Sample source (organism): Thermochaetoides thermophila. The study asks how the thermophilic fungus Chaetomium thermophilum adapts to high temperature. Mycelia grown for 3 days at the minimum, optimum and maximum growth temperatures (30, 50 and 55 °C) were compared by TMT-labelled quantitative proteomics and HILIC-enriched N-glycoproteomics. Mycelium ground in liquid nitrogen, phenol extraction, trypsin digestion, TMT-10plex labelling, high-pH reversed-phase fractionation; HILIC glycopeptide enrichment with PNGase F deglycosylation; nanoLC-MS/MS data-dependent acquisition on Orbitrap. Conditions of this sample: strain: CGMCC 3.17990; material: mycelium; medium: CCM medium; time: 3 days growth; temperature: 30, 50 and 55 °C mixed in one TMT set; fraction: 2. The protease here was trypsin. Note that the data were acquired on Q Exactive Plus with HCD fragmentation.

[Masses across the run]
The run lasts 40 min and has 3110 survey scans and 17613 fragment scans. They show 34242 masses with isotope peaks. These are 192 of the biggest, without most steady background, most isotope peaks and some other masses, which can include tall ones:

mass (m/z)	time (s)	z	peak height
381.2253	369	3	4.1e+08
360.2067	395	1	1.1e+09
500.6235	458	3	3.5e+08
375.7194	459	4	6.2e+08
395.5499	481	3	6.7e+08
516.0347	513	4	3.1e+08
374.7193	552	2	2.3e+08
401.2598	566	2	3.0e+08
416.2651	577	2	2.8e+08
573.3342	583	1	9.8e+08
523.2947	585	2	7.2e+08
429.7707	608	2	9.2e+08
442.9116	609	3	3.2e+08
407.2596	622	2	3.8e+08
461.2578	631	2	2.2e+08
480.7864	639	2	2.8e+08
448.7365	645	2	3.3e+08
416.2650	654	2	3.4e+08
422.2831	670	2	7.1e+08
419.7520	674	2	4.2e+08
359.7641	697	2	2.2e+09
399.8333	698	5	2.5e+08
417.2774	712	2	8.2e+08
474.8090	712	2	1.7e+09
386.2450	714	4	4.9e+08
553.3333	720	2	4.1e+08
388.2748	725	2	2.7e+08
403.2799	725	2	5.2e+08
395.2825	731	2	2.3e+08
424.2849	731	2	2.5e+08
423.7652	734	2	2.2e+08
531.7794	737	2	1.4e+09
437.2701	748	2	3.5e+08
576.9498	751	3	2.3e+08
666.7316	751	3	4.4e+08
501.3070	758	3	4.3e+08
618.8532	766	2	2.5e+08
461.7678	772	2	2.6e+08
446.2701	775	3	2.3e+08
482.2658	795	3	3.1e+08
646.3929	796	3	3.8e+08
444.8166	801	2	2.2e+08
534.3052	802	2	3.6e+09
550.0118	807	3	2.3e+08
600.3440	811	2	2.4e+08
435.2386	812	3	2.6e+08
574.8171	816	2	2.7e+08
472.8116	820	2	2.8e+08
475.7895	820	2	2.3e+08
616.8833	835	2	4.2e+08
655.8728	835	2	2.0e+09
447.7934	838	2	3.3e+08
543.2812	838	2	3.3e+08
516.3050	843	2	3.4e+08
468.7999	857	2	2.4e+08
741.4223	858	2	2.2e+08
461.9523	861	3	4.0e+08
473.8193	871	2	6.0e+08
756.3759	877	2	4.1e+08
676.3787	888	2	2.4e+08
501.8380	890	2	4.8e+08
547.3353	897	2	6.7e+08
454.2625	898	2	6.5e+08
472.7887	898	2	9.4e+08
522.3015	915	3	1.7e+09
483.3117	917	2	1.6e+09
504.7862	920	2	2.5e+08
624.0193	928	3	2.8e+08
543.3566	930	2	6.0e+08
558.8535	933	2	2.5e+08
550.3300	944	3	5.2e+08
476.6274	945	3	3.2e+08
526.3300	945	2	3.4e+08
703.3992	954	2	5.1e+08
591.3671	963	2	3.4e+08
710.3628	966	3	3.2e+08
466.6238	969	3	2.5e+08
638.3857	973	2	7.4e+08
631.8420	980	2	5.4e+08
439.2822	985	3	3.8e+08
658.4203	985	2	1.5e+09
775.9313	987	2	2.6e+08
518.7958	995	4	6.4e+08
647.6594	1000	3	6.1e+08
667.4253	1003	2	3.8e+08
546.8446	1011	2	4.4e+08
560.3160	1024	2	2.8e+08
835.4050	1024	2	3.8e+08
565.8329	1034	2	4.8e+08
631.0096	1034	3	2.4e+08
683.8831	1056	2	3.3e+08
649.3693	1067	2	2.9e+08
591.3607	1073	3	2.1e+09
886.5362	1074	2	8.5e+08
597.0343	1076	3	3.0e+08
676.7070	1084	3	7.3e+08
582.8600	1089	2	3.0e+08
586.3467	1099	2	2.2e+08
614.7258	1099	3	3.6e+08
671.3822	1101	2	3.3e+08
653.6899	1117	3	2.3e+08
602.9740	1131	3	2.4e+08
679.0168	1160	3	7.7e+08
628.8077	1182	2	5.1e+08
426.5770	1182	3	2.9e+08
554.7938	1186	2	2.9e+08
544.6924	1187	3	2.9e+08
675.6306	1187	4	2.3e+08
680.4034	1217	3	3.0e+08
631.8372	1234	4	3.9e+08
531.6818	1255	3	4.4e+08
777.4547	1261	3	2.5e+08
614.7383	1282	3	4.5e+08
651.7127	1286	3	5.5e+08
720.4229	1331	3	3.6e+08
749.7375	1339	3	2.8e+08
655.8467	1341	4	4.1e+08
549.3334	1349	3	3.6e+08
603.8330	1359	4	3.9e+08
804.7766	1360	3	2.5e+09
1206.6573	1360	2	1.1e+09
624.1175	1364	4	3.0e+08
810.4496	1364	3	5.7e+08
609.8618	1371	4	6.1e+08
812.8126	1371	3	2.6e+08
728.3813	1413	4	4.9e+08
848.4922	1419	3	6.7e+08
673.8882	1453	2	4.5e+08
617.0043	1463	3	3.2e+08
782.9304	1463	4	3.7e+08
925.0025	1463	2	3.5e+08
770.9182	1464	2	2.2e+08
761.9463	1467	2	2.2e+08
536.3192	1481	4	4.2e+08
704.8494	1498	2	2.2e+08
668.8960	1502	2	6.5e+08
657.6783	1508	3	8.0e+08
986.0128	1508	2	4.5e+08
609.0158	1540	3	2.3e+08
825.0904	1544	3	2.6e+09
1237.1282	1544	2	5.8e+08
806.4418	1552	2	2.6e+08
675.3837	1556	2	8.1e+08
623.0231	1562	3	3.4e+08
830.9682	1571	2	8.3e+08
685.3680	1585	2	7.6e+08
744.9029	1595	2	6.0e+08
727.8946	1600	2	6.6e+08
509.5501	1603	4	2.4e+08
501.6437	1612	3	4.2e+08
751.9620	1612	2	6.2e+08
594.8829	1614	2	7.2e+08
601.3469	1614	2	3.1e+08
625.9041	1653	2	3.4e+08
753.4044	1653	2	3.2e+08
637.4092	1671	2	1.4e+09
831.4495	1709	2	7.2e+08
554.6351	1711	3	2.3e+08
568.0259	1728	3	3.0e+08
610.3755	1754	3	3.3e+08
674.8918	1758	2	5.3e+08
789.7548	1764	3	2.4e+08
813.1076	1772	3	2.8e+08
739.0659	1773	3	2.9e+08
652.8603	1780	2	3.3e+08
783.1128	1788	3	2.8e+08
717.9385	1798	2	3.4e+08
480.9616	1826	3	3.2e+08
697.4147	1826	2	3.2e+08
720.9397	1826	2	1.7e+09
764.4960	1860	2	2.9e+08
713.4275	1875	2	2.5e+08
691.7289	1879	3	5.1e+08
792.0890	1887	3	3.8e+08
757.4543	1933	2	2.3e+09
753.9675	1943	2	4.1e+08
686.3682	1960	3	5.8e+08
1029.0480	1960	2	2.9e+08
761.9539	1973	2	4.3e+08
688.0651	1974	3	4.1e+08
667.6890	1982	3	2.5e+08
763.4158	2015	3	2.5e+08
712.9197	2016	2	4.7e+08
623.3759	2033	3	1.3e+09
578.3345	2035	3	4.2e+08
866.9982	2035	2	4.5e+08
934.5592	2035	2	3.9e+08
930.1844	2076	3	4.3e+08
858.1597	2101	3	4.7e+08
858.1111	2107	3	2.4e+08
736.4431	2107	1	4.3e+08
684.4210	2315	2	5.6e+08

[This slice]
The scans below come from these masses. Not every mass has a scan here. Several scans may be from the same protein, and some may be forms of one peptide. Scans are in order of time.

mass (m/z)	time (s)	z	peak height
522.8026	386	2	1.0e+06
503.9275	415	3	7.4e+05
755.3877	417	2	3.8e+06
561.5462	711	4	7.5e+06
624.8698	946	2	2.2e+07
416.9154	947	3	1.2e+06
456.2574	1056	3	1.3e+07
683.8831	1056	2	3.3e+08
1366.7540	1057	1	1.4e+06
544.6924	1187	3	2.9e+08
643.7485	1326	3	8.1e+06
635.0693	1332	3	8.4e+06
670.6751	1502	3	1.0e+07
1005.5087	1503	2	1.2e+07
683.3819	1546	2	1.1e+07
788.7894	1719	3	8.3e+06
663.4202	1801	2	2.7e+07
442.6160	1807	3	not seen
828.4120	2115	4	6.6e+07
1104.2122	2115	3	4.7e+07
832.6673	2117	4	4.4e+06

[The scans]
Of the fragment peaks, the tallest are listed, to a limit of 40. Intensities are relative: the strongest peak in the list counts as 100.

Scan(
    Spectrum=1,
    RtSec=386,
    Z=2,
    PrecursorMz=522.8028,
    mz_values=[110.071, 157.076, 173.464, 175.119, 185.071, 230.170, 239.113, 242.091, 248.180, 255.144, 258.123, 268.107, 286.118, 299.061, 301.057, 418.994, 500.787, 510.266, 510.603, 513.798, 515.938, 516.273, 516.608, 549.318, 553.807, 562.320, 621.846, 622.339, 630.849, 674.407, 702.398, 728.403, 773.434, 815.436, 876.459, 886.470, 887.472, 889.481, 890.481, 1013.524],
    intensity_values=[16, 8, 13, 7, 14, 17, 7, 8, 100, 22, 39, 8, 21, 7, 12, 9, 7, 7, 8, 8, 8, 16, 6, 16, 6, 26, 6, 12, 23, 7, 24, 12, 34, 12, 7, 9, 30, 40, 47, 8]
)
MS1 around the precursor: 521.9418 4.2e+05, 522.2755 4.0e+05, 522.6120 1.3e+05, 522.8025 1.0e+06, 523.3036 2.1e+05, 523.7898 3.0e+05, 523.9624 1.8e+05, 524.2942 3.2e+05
Putative peptide: [+229.1629]-SQAVSAPR [fair]
From: Short/branched chain specific acyl-CoA dehydrogenase, mitochondrial (CTHT_0037110, G0S7P9, Chaetomium thermophilum), if the peptide is right
Peak assignments: 175.119 -> y1, 728.403 -> y7, 702.398 -> b5, 773.434 -> b6, 255.144 -> y2-NH3, 674.407 -> a5, 513.798 -> prec-H2O²⁺, 230.170 -> whole tag

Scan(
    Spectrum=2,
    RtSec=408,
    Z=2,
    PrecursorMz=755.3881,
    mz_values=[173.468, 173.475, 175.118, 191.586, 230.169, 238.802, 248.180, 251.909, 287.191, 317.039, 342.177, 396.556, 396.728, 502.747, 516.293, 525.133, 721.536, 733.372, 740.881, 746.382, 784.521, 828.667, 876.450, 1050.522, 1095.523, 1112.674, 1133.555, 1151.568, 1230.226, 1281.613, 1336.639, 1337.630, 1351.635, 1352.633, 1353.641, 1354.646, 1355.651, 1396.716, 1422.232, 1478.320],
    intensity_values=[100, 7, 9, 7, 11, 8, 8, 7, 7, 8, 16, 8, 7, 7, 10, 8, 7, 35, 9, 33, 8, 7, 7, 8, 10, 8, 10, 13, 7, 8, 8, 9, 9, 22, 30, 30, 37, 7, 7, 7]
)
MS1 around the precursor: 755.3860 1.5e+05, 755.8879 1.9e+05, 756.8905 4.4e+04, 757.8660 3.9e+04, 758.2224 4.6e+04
Putative peptide: [+229.1629]-GQTSSVSSSTPSR [firm]
From: Uncharacterized protein (CTHT_0051550, G0SDF0, Chaetomium thermophilum)
Peak assignments: 175.118 -> y1, 1095.523 -> y11, 287.191 -> b1, 516.293 -> b3, 876.450 -> b7, 1050.522 -> b9, 1151.568 -> b10, 342.177 -> y3-NH3, 1133.555 -> b10-H2O, 746.382 -> prec-H2O²⁺, 230.169 -> whole tag

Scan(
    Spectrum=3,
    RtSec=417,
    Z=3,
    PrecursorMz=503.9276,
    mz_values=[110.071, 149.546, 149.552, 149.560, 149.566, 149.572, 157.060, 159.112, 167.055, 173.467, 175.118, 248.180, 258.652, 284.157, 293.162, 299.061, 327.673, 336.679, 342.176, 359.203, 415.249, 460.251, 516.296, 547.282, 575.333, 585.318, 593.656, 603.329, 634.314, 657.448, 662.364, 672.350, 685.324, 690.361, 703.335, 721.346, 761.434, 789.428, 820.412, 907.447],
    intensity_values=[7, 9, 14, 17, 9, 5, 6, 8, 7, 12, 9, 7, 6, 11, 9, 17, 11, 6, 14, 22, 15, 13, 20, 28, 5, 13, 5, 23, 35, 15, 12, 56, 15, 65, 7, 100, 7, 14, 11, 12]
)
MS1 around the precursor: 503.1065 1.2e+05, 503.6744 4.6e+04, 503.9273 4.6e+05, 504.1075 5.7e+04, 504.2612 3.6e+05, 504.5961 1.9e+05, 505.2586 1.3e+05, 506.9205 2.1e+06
Putative peptide: [+229.1629]-GQTSSVSSSTPSR [firm]
From: Uncharacterized protein (CTHT_0051550, G0SDF0, Chaetomium thermophilum)
Peak assignments: 175.118 -> y1, 359.203 -> y3, 460.251 -> y4, 547.282 -> y5, 634.314 -> y6, 721.346 -> y7, 820.412 -> y8, 907.447 -> y9, 415.249 -> b2, 516.296 -> b3, 603.329 -> b4, 690.361 -> b5, 789.428 -> b6, 342.176 -> y3-NH3, 703.335 -> y7-H2O, 585.318 -> b4-H2O, 672.350 -> b5-H2O, 575.333 -> a4, 662.364 -> a5, 761.434 -> a6

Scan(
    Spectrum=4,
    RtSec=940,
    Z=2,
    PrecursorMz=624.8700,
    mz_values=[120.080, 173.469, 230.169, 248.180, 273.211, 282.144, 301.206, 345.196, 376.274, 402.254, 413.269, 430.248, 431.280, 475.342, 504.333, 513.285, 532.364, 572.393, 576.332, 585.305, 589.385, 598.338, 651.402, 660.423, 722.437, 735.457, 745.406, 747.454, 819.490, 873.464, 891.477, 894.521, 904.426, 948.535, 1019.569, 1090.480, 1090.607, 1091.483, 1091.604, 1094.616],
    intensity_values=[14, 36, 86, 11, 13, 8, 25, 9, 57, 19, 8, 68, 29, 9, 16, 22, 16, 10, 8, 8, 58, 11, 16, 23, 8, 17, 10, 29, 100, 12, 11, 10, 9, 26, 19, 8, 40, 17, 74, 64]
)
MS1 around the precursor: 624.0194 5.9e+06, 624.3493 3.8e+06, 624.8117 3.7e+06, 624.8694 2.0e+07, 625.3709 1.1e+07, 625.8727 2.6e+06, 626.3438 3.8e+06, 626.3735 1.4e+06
Putative peptide: [+229.1629]-AEPAFQK[+229.1629] [firm]
From: Arsenite methyltransferase (CTHT_0041800, G0SAC6, Chaetomium thermophilum)
Peak assignments: 376.274 -> y1, 504.333 -> y2, 651.402 -> y3, 722.437 -> y4, 819.490 -> y5, 948.535 -> y6, 301.206 -> b1, 430.248 -> b2, 598.338 -> b4, 745.406 -> b5, 873.464 -> b6, 273.211 -> a1, 402.254 -> a2, 120.080 -> immonium F, 230.169 -> whole tag

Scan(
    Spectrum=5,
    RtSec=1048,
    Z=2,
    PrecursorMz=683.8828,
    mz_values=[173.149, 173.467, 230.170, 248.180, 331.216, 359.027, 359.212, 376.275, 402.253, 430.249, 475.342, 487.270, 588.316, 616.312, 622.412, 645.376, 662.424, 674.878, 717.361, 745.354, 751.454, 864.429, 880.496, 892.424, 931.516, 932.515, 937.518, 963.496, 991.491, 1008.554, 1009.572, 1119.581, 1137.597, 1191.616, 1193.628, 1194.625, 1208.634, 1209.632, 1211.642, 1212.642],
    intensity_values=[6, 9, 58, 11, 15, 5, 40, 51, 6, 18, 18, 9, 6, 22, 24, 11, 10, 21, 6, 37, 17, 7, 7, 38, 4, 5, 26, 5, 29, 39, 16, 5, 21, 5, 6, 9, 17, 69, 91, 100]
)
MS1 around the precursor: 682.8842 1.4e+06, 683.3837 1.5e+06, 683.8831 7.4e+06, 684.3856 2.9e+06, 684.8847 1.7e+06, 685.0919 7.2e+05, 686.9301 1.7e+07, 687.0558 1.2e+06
Putative peptide: [+229.1629]-EAGEEFVK[+229.1629] [firm]
From: Short/branched chain specific acyl-CoA dehydrogenase, mitochondrial (CTHT_0037110, G0S7P9, Chaetomium thermophilum)
Peak assignments: 376.275 -> y1, 475.342 -> y2, 622.412 -> y3, 751.454 -> y4, 880.496 -> y5, 937.518 -> y6, 1008.554 -> y7, 359.212 -> b1, 430.249 -> b2, 487.270 -> b3, 616.312 -> b4, 745.354 -> b5, 892.424 -> b6, 991.491 -> b7, 331.216 -> a1, 402.253 -> a2, 588.316 -> a4, 717.361 -> a5, 864.429 -> a6, 963.496 -> a7, 674.878 -> prec-H2O²⁺, 230.170 -> whole tag

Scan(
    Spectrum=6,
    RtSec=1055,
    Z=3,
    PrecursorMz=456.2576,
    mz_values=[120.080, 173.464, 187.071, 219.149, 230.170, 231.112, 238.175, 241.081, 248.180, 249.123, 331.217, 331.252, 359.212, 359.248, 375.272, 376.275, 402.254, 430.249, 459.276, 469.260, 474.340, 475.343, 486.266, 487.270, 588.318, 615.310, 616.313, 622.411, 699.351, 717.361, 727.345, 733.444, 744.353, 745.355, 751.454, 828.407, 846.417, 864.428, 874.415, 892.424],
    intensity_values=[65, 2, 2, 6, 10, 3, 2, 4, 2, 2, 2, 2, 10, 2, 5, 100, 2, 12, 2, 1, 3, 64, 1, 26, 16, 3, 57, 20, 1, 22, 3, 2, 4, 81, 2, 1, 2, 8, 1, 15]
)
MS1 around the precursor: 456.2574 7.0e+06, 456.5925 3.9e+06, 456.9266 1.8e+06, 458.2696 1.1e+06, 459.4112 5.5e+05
Same neutral mass as scan 5, in a different charge state and at about the same time. Shared peaks include that scan's b3, b4, b5, b6, y1, y2, y3 and y4.
Putative peptide: [+229.1629]-EAGEEFVK[+229.1629] [firm]
From: Short/branched chain specific acyl-CoA dehydrogenase, mitochondrial (CTHT_0037110, G0S7P9, Chaetomium thermophilum)
Peak assignments: 376.275 -> y1, 475.343 -> y2, 238.175 -> y2²⁺, 622.411 -> y3, 751.454 -> y4, 469.260 -> y6²⁺, 359.212 -> b1, 430.249 -> b2, 487.270 -> b3, 616.313 -> b4, 745.355 -> b5, 892.424 -> b6, 359.248 -> y1-NH3, 733.444 -> y4-H2O, 727.345 -> b5-H2O, 874.415 -> b6-H2O, 331.217 -> a1, 402.254 -> a2, 459.276 -> a3, 588.318 -> a4, 717.361 -> a5, 864.428 -> a6, 187.071 -> internal GE, 120.080 -> immonium F, 230.170 -> whole tag

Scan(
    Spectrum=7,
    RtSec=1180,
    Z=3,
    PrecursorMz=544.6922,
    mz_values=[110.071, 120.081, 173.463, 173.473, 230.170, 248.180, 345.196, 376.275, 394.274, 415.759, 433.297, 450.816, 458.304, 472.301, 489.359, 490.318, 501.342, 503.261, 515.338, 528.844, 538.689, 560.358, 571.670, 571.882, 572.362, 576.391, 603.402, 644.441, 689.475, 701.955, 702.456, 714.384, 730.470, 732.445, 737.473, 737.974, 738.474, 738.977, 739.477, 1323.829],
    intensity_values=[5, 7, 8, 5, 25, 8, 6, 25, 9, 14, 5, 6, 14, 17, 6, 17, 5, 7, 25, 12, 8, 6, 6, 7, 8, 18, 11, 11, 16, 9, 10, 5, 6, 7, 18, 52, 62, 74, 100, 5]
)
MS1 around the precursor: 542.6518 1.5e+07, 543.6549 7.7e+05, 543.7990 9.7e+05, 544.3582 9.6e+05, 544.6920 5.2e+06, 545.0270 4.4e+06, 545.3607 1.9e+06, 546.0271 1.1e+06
Putative peptide: [+229.1629]-DK[+229.1629]QILSIK[+229.1629] [firm]
From: Uncharacterized protein (CTHT_0062650, G0SE67, Chaetomium thermophilum)
Peak assignments: 376.275 -> y1, 489.359 -> y2, 576.391 -> y3, 689.475 -> y4, 644.441 -> y7²⁺, 345.196 -> b1, 702.456 -> b2, 415.759 -> b3²⁺, 472.301 -> b4²⁺, 528.844 -> b5²⁺, 572.362 -> b6²⁺, 538.689 -> prec-H2O³⁺, 230.170 -> whole tag

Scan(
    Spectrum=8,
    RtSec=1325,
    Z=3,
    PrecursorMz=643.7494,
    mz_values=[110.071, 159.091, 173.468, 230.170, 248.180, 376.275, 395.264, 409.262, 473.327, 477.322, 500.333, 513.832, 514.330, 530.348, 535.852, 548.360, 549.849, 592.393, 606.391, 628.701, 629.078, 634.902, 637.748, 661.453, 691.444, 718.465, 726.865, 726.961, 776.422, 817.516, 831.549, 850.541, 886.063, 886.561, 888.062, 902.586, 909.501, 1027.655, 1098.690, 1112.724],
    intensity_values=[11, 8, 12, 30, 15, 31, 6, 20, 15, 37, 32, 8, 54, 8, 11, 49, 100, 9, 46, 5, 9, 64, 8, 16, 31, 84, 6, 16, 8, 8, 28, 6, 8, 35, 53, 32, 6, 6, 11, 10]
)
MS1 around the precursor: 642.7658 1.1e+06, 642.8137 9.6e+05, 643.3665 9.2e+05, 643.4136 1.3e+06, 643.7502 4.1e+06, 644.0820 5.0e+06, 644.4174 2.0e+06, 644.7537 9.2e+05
Putative peptide: [+229.1629]-EK[+229.1629]TPIAIGLATK[+229.1629] [firm]
From: Uncharacterized protein (CTHT_0051550, G0SDF0, Chaetomium thermophilum)
Peak assignments: 376.275 -> y1, 477.322 -> y2, 548.360 -> y3, 718.465 -> y5, 831.549 -> y6, 902.586 -> y7, 1112.724 -> y9, 817.516 -> b3, 409.262 -> b3²⁺, 1027.655 -> b5, 514.330 -> b5²⁺, 1098.690 -> b6, 549.849 -> b6²⁺, 606.391 -> b7²⁺, 634.902 -> b8²⁺, 691.444 -> b9²⁺, 726.961 -> b10²⁺, 530.348 -> y3-H2O, 637.748 -> prec-H2O³⁺, 395.264 -> internal PIAI, 230.170 -> whole tag

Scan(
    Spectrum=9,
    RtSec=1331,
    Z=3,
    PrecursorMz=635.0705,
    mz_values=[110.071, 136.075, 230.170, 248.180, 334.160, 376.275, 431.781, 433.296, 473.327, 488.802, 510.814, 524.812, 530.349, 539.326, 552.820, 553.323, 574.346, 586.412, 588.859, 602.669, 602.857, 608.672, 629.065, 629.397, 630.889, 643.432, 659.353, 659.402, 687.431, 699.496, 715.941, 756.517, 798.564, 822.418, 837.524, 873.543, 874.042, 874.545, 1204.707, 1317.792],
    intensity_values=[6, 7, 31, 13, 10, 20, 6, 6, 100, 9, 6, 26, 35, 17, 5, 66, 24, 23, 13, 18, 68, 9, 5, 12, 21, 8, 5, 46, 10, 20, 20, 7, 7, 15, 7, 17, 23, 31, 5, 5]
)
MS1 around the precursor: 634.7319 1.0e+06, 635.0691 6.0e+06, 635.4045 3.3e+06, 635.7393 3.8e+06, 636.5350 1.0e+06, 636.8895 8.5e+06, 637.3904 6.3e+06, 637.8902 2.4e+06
Putative peptide: none found

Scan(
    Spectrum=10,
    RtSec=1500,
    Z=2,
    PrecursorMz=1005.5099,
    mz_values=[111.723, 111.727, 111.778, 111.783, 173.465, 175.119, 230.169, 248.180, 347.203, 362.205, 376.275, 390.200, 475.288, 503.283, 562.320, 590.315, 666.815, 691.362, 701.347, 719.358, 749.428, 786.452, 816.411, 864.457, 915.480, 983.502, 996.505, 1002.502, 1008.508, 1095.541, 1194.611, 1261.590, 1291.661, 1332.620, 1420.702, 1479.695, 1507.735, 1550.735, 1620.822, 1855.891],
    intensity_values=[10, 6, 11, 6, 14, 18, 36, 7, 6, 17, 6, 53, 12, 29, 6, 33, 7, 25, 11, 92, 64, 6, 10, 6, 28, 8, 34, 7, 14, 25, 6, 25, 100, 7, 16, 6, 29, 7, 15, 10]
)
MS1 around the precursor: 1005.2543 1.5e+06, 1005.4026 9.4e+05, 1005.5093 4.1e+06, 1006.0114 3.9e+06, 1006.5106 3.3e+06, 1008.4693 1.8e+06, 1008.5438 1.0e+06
Putative peptide: [+229.1629]-C[+57.0215]LSEPVSGSDAFALATR [firm]
From: Short/branched chain specific acyl-CoA dehydrogenase, mitochondrial (CTHT_0037110, G0S7P9, Chaetomium thermophilum)
Peak assignments: 175.119 -> y1, 347.203 -> y3, 749.428 -> y7, 864.457 -> y8, 1008.508 -> y10, 1095.541 -> y11, 1194.611 -> y12, 1291.661 -> y13, 1420.702 -> y14, 1507.735 -> y15, 1620.822 -> y16, 390.200 -> b1, 503.283 -> b2, 590.315 -> b3, 719.358 -> b4, 816.411 -> b5, 915.480 -> b6, 1002.502 -> b7, 1261.590 -> b10, 1332.620 -> b11, 1479.695 -> b12, 1550.735 -> b13, 701.347 -> b4-H2O, 362.205 -> a1, 475.288 -> a2, 562.320 -> a3, 691.362 -> a4, 996.505 -> prec-H2O²⁺, 230.169 -> whole tag

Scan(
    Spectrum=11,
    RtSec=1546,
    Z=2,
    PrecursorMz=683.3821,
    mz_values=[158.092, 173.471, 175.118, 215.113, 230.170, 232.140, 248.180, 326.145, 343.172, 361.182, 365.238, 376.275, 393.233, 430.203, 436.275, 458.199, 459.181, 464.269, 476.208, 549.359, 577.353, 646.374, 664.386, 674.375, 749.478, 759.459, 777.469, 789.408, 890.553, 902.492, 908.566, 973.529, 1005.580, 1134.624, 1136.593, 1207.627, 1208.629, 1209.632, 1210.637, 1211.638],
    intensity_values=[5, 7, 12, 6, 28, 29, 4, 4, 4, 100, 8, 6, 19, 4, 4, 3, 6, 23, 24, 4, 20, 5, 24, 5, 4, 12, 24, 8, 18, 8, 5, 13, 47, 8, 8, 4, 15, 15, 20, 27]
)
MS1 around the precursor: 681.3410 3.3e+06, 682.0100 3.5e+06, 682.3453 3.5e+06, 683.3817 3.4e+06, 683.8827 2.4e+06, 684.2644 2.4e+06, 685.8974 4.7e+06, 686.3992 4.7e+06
Putative peptide: [+229.1629]-YAISLLN[+0.9840]EGR [firm]
From: Short/branched chain specific acyl-CoA dehydrogenase, mitochondrial (CTHT_0037110, G0S7P9, Chaetomium thermophilum)
Peak assignments: 175.118 -> y1, 232.140 -> y2, 361.182 -> y3, 476.208 -> y4, 789.408 -> y7, 902.492 -> y8, 973.529 -> y9, 393.233 -> b1, 464.269 -> b2, 577.353 -> b3, 664.386 -> b4, 777.469 -> b5, 890.553 -> b6, 1005.580 -> b7, 1134.624 -> b8, 158.092 -> y1-NH3, 215.113 -> y2-NH3, 343.172 -> y3-H2O, 458.199 -> y4-H2O, 459.181 -> y4-NH3, 646.374 -> b4-H2O, 759.459 -> b5-H2O, 365.238 -> a1, 436.275 -> a2, 549.359 -> a3, 749.478 -> a5, 674.375 -> prec-H2O²⁺, 230.170 -> whole tag

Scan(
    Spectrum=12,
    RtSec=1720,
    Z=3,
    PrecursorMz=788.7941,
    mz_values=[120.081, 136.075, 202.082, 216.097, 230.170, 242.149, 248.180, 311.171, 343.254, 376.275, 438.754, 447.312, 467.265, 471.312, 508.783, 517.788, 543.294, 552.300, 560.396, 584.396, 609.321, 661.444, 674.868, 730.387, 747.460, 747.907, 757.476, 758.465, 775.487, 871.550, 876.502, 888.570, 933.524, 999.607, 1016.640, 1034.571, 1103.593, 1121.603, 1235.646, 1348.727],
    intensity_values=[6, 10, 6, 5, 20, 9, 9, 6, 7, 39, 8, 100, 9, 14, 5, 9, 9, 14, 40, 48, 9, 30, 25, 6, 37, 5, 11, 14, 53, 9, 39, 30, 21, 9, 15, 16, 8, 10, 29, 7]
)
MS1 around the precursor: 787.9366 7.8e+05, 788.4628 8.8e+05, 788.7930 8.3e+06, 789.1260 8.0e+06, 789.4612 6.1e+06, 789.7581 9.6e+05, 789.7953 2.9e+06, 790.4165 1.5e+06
Putative peptide: [+229.1629]-IGAIYEGTSNIQLNTIAK[+229.1629] [good]
From: Short/branched chain specific acyl-CoA dehydrogenase, mitochondrial (CTHT_0037110, G0S7P9, Chaetomium thermophilum)
Peak assignments: 376.275 -> y1, 447.312 -> y2, 560.396 -> y3, 661.444 -> y4, 775.487 -> y5, 888.570 -> y6, 343.254 -> b1, 471.312 -> b3, 584.396 -> b4, 747.460 -> b5, 876.502 -> b6, 933.524 -> b7, 1034.571 -> b8, 1121.603 -> b9, 1235.646 -> b10, 1348.727 -> b11, 757.476 -> y5-H2O, 758.465 -> y5-NH3, 871.550 -> y6-NH3, 999.607 -> y7-NH3, 1103.593 -> b9-H2O, 202.082 -> internal SN, 216.097 -> internal NT, 242.149 -> internal IQ, 136.075 -> immonium Y, 230.170 -> whole tag

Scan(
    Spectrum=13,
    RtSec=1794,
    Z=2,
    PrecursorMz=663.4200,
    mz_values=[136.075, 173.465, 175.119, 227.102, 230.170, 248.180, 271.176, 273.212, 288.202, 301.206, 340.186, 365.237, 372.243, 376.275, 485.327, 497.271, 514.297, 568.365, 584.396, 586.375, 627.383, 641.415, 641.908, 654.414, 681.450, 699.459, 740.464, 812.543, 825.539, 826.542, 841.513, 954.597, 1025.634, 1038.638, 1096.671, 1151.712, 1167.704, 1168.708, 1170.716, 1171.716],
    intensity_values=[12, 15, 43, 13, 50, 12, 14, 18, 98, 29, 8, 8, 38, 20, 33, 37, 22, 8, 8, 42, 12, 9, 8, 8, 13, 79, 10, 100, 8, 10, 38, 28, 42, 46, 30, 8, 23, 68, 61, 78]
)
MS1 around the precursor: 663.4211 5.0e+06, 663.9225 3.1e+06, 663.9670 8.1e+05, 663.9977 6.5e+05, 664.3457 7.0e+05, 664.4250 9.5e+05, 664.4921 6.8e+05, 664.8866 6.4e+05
Putative peptide: [+229.1629]-AAITLLPELR [firm]
From: Uncharacterized protein (CTHT_0062650, G0SE67, Chaetomium thermophilum)
Peak assignments: 175.119 -> y1, 288.202 -> y2, 514.297 -> y4, 627.383 -> y5, 740.464 -> y6, 841.513 -> y7, 954.597 -> y8, 1025.634 -> y9, 301.206 -> b1, 372.243 -> b2, 485.327 -> b3, 586.375 -> b4, 699.459 -> b5, 812.543 -> b6, 1038.638 -> b8, 1151.712 -> b9, 271.176 -> y2-NH3, 497.271 -> y4-NH3, 568.365 -> b4-H2O, 681.450 -> b5-H2O, 273.212 -> a1, 654.414 -> prec-H2O²⁺, 227.102 -> internal PE, 340.186 -> internal LPE, 230.170 -> whole tag

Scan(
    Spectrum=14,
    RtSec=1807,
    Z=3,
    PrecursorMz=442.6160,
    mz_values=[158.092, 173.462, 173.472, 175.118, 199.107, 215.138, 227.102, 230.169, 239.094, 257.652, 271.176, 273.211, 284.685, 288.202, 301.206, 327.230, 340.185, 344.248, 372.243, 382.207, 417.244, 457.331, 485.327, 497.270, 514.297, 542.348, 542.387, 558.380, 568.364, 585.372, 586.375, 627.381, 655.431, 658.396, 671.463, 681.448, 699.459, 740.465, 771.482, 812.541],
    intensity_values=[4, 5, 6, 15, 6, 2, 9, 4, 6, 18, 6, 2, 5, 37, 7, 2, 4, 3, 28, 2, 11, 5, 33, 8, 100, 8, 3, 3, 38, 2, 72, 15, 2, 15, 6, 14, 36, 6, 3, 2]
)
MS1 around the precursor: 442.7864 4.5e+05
Same neutral mass as scan 13, in a different charge state and at about the same time. Shared peaks include scan 13's b4, b5, b6, y1, y2, y4, y5 and y6.
Putative peptide: [+229.1629]-AAITLLPELR [firm]
From: Uncharacterized protein (CTHT_0062650, G0SE67, Chaetomium thermophilum)
Peak assignments: 175.118 -> y1, 288.202 -> y2, 417.244 -> y3, 514.297 -> y4, 257.652 -> y4²⁺, 627.381 -> y5, 740.465 -> y6, 301.206 -> b1, 372.243 -> b2, 485.327 -> b3, 586.375 -> b4, 699.459 -> b5, 812.541 -> b6, 158.092 -> y1-NH3, 271.176 -> y2-NH3, 497.270 -> y4-NH3, 568.364 -> b4-H2O, 681.448 -> b5-H2O, 273.211 -> a1, 344.248 -> a2, 457.331 -> a3, 558.380 -> a4, 671.463 -> a5, 199.107 -> internal PE-CO, 215.138 -> internal IT, 227.102 -> internal PE, 340.185 -> internal LPE, 230.169 -> whole tag

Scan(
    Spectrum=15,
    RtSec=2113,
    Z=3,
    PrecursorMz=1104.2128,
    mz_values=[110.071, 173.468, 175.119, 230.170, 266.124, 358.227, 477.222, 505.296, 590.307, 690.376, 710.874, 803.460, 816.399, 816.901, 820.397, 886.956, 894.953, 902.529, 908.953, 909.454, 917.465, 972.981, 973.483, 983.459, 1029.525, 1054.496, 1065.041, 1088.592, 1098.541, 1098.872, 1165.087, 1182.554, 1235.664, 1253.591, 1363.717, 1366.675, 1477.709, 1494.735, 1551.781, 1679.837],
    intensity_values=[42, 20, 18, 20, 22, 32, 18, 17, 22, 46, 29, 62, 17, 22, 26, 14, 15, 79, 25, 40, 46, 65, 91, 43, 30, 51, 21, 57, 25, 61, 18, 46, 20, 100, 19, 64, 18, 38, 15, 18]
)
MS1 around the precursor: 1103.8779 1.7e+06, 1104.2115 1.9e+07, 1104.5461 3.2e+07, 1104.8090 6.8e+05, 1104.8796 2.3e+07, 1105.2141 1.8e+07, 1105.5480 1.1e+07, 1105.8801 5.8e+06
Putative peptide: [+229.1629]-QFGQLVGEFQGMQHQIAQAYTEIC[+57.0215]AAR [firm]
From: Short/branched chain specific acyl-CoA dehydrogenase, mitochondrial (CTHT_0037110, G0S7P9, Chaetomium thermophilum)
Peak assignments: 175.119 -> y1, 477.222 -> y4, 590.307 -> y5, 820.397 -> y7, 983.459 -> y8, 1054.496 -> y9, 1182.554 -> y10, 1253.591 -> y11, 1366.675 -> y12, 1494.735 -> y13, 816.399 -> y14²⁺, 358.227 -> b1, 505.296 -> b2, 690.376 -> b4, 803.460 -> b5, 902.529 -> b6, 1088.592 -> b8, 1235.664 -> b9, 1363.717 -> b10, 1551.781 -> b12, 1679.837 -> b13, 908.953 -> b14²⁺, 972.981 -> b15²⁺, 1029.525 -> b16²⁺, 1065.041 -> b17²⁺, 1477.709 -> y13-NH3, 1098.541 -> prec-NH3³⁺, 266.124 -> internal QH, 110.071 -> immonium H, 230.170 -> whole tag, 816.901 -> y14²⁺ M+1, 909.454 -> b14²⁺ M+1, 973.483 -> b15²⁺ M+1, 1098.872 -> prec-NH3³⁺ M+1

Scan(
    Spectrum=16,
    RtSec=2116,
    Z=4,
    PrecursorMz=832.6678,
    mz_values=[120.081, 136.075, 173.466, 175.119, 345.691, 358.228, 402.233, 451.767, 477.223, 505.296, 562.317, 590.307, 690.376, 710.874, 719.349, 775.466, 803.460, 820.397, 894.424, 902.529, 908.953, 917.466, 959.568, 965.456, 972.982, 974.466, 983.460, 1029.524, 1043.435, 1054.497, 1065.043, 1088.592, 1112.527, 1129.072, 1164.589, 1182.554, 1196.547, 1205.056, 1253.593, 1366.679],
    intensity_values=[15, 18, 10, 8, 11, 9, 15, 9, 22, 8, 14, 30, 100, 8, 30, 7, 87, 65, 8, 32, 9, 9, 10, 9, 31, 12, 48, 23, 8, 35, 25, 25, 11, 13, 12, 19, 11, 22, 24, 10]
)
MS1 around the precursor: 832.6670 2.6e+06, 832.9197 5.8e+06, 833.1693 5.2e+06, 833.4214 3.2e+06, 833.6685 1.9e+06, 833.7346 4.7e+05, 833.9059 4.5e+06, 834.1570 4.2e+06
Putative peptide: [+229.1629]-QFGQLVGEFQGM[+15.9949]QHQIAQAYTEIC[+57.0215]AAR selected as M+1 [good]
From: Short/branched chain specific acyl-CoA dehydrogenase, mitochondrial (CTHT_0037110, G0S7P9, Chaetomium thermophilum)
Peak assignments: 175.119 -> y1, 477.223 -> y4, 590.307 -> y5, 719.349 -> y6, 820.397 -> y7, 983.460 -> y8, 1054.497 -> y9, 1182.554 -> y10, 1253.593 -> y11, 1366.679 -> y12, 358.228 -> b1, 505.296 -> b2, 562.317 -> b3, 690.376 -> b4, 803.460 -> b5, 902.529 -> b6, 1088.592 -> b8, 965.456 -> y8-H2O, 775.466 -> a5, 120.081 -> immonium F, 136.075 -> immonium Y

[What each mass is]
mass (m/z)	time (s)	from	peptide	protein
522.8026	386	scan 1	[+229.1629]-SQAVSAPR (uncertain)	Short/branched chain specific acyl-CoA dehydrogenase, mitochondrial (G0S7P9), if the peptide is right
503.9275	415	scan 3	[+229.1629]-GQTSSVSSSTPSR	Uncharacterized protein (G0SDF0)
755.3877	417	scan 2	[+229.1629]-GQTSSVSSSTPSR	Uncharacterized protein (G0SDF0)
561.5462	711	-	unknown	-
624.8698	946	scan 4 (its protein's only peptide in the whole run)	[+229.1629]-AEPAFQK[+229.1629]	Arsenite methyltransferase (G0SAC6) (rests on one peptide)
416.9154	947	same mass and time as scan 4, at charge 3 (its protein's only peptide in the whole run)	[+229.1629]-AEPAFQK[+229.1629]	Arsenite methyltransferase (G0SAC6) (rests on one peptide)
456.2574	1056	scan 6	[+229.1629]-EAGEEFVK[+229.1629]	Short/branched chain specific acyl-CoA dehydrogenase, mitochondrial (G0S7P9)
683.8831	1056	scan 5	[+229.1629]-EAGEEFVK[+229.1629]	Short/branched chain specific acyl-CoA dehydrogenase, mitochondrial (G0S7P9)
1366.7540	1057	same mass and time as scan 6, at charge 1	[+229.1629]-EAGEEFVK[+229.1629]	Short/branched chain specific acyl-CoA dehydrogenase, mitochondrial (G0S7P9)
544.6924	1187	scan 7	[+229.1629]-DK[+229.1629]QILSIK[+229.1629]	Uncharacterized protein (G0SE67)
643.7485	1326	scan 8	[+229.1629]-EK[+229.1629]TPIAIGLATK[+229.1629]	Uncharacterized protein (G0SDF0)
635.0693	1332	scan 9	unknown	-
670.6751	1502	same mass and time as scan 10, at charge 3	[+229.1629]-C[+57.0215]LSEPVSGSDAFALATR	Short/branched chain specific acyl-CoA dehydrogenase, mitochondrial (G0S7P9)
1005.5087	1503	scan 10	[+229.1629]-C[+57.0215]LSEPVSGSDAFALATR	Short/branched chain specific acyl-CoA dehydrogenase, mitochondrial (G0S7P9)
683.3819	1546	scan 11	[+229.1629]-YAISLLN[+0.9840]EGR	Short/branched chain specific acyl-CoA dehydrogenase, mitochondrial (G0S7P9)
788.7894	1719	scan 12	[+229.1629]-IGAIYEGTSNIQLNTIAK[+229.1629]	Short/branched chain specific acyl-CoA dehydrogenase, mitochondrial (G0S7P9)
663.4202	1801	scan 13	[+229.1629]-AAITLLPELR	Uncharacterized protein (G0SE67)
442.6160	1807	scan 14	[+229.1629]-AAITLLPELR	Uncharacterized protein (G0SE67)
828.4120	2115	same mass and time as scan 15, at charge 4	[+229.1629]-QFGQLVGEFQGMQHQIAQAYTEIC[+57.0215]AAR	Short/branched chain specific acyl-CoA dehydrogenase, mitochondrial (G0S7P9)
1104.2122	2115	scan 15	[+229.1629]-QFGQLVGEFQGMQHQIAQAYTEIC[+57.0215]AAR	Short/branched chain specific acyl-CoA dehydrogenase, mitochondrial (G0S7P9)
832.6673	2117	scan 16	[+229.1629]-QFGQLVGEFQGM[+15.9949]QHQIAQAYTEIC[+57.0215]AAR selected as M+1	Short/branched chain specific acyl-CoA dehydrogenase, mitochondrial (G0S7P9)

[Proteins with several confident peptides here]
- Scans 2, 3 and 8: 2 peptides of Uncharacterized protein (CTHT_0051550, G0SDF0, Chaetomium thermophilum). These scans cover residues 218-230 and 371-382 of its 946 residues.
- Scans 5, 6, 10, 11, 12, 15 and 16: 5 peptides of Short/branched chain specific acyl-CoA dehydrogenase, mitochondrial (CTHT_0037110, G0S7P9, Chaetomium thermophilum). These scans cover residues 176-192, 286-295, 323-349, 360-367 and 411-428 of its 436 residues. Scan 1 may belong here too.
- Scans 7, 13 and 14: 2 peptides of Uncharacterized protein (CTHT_0062650, G0SE67, Chaetomium thermophilum). These scans cover residues 11-18 and 387-396 of its 716 residues.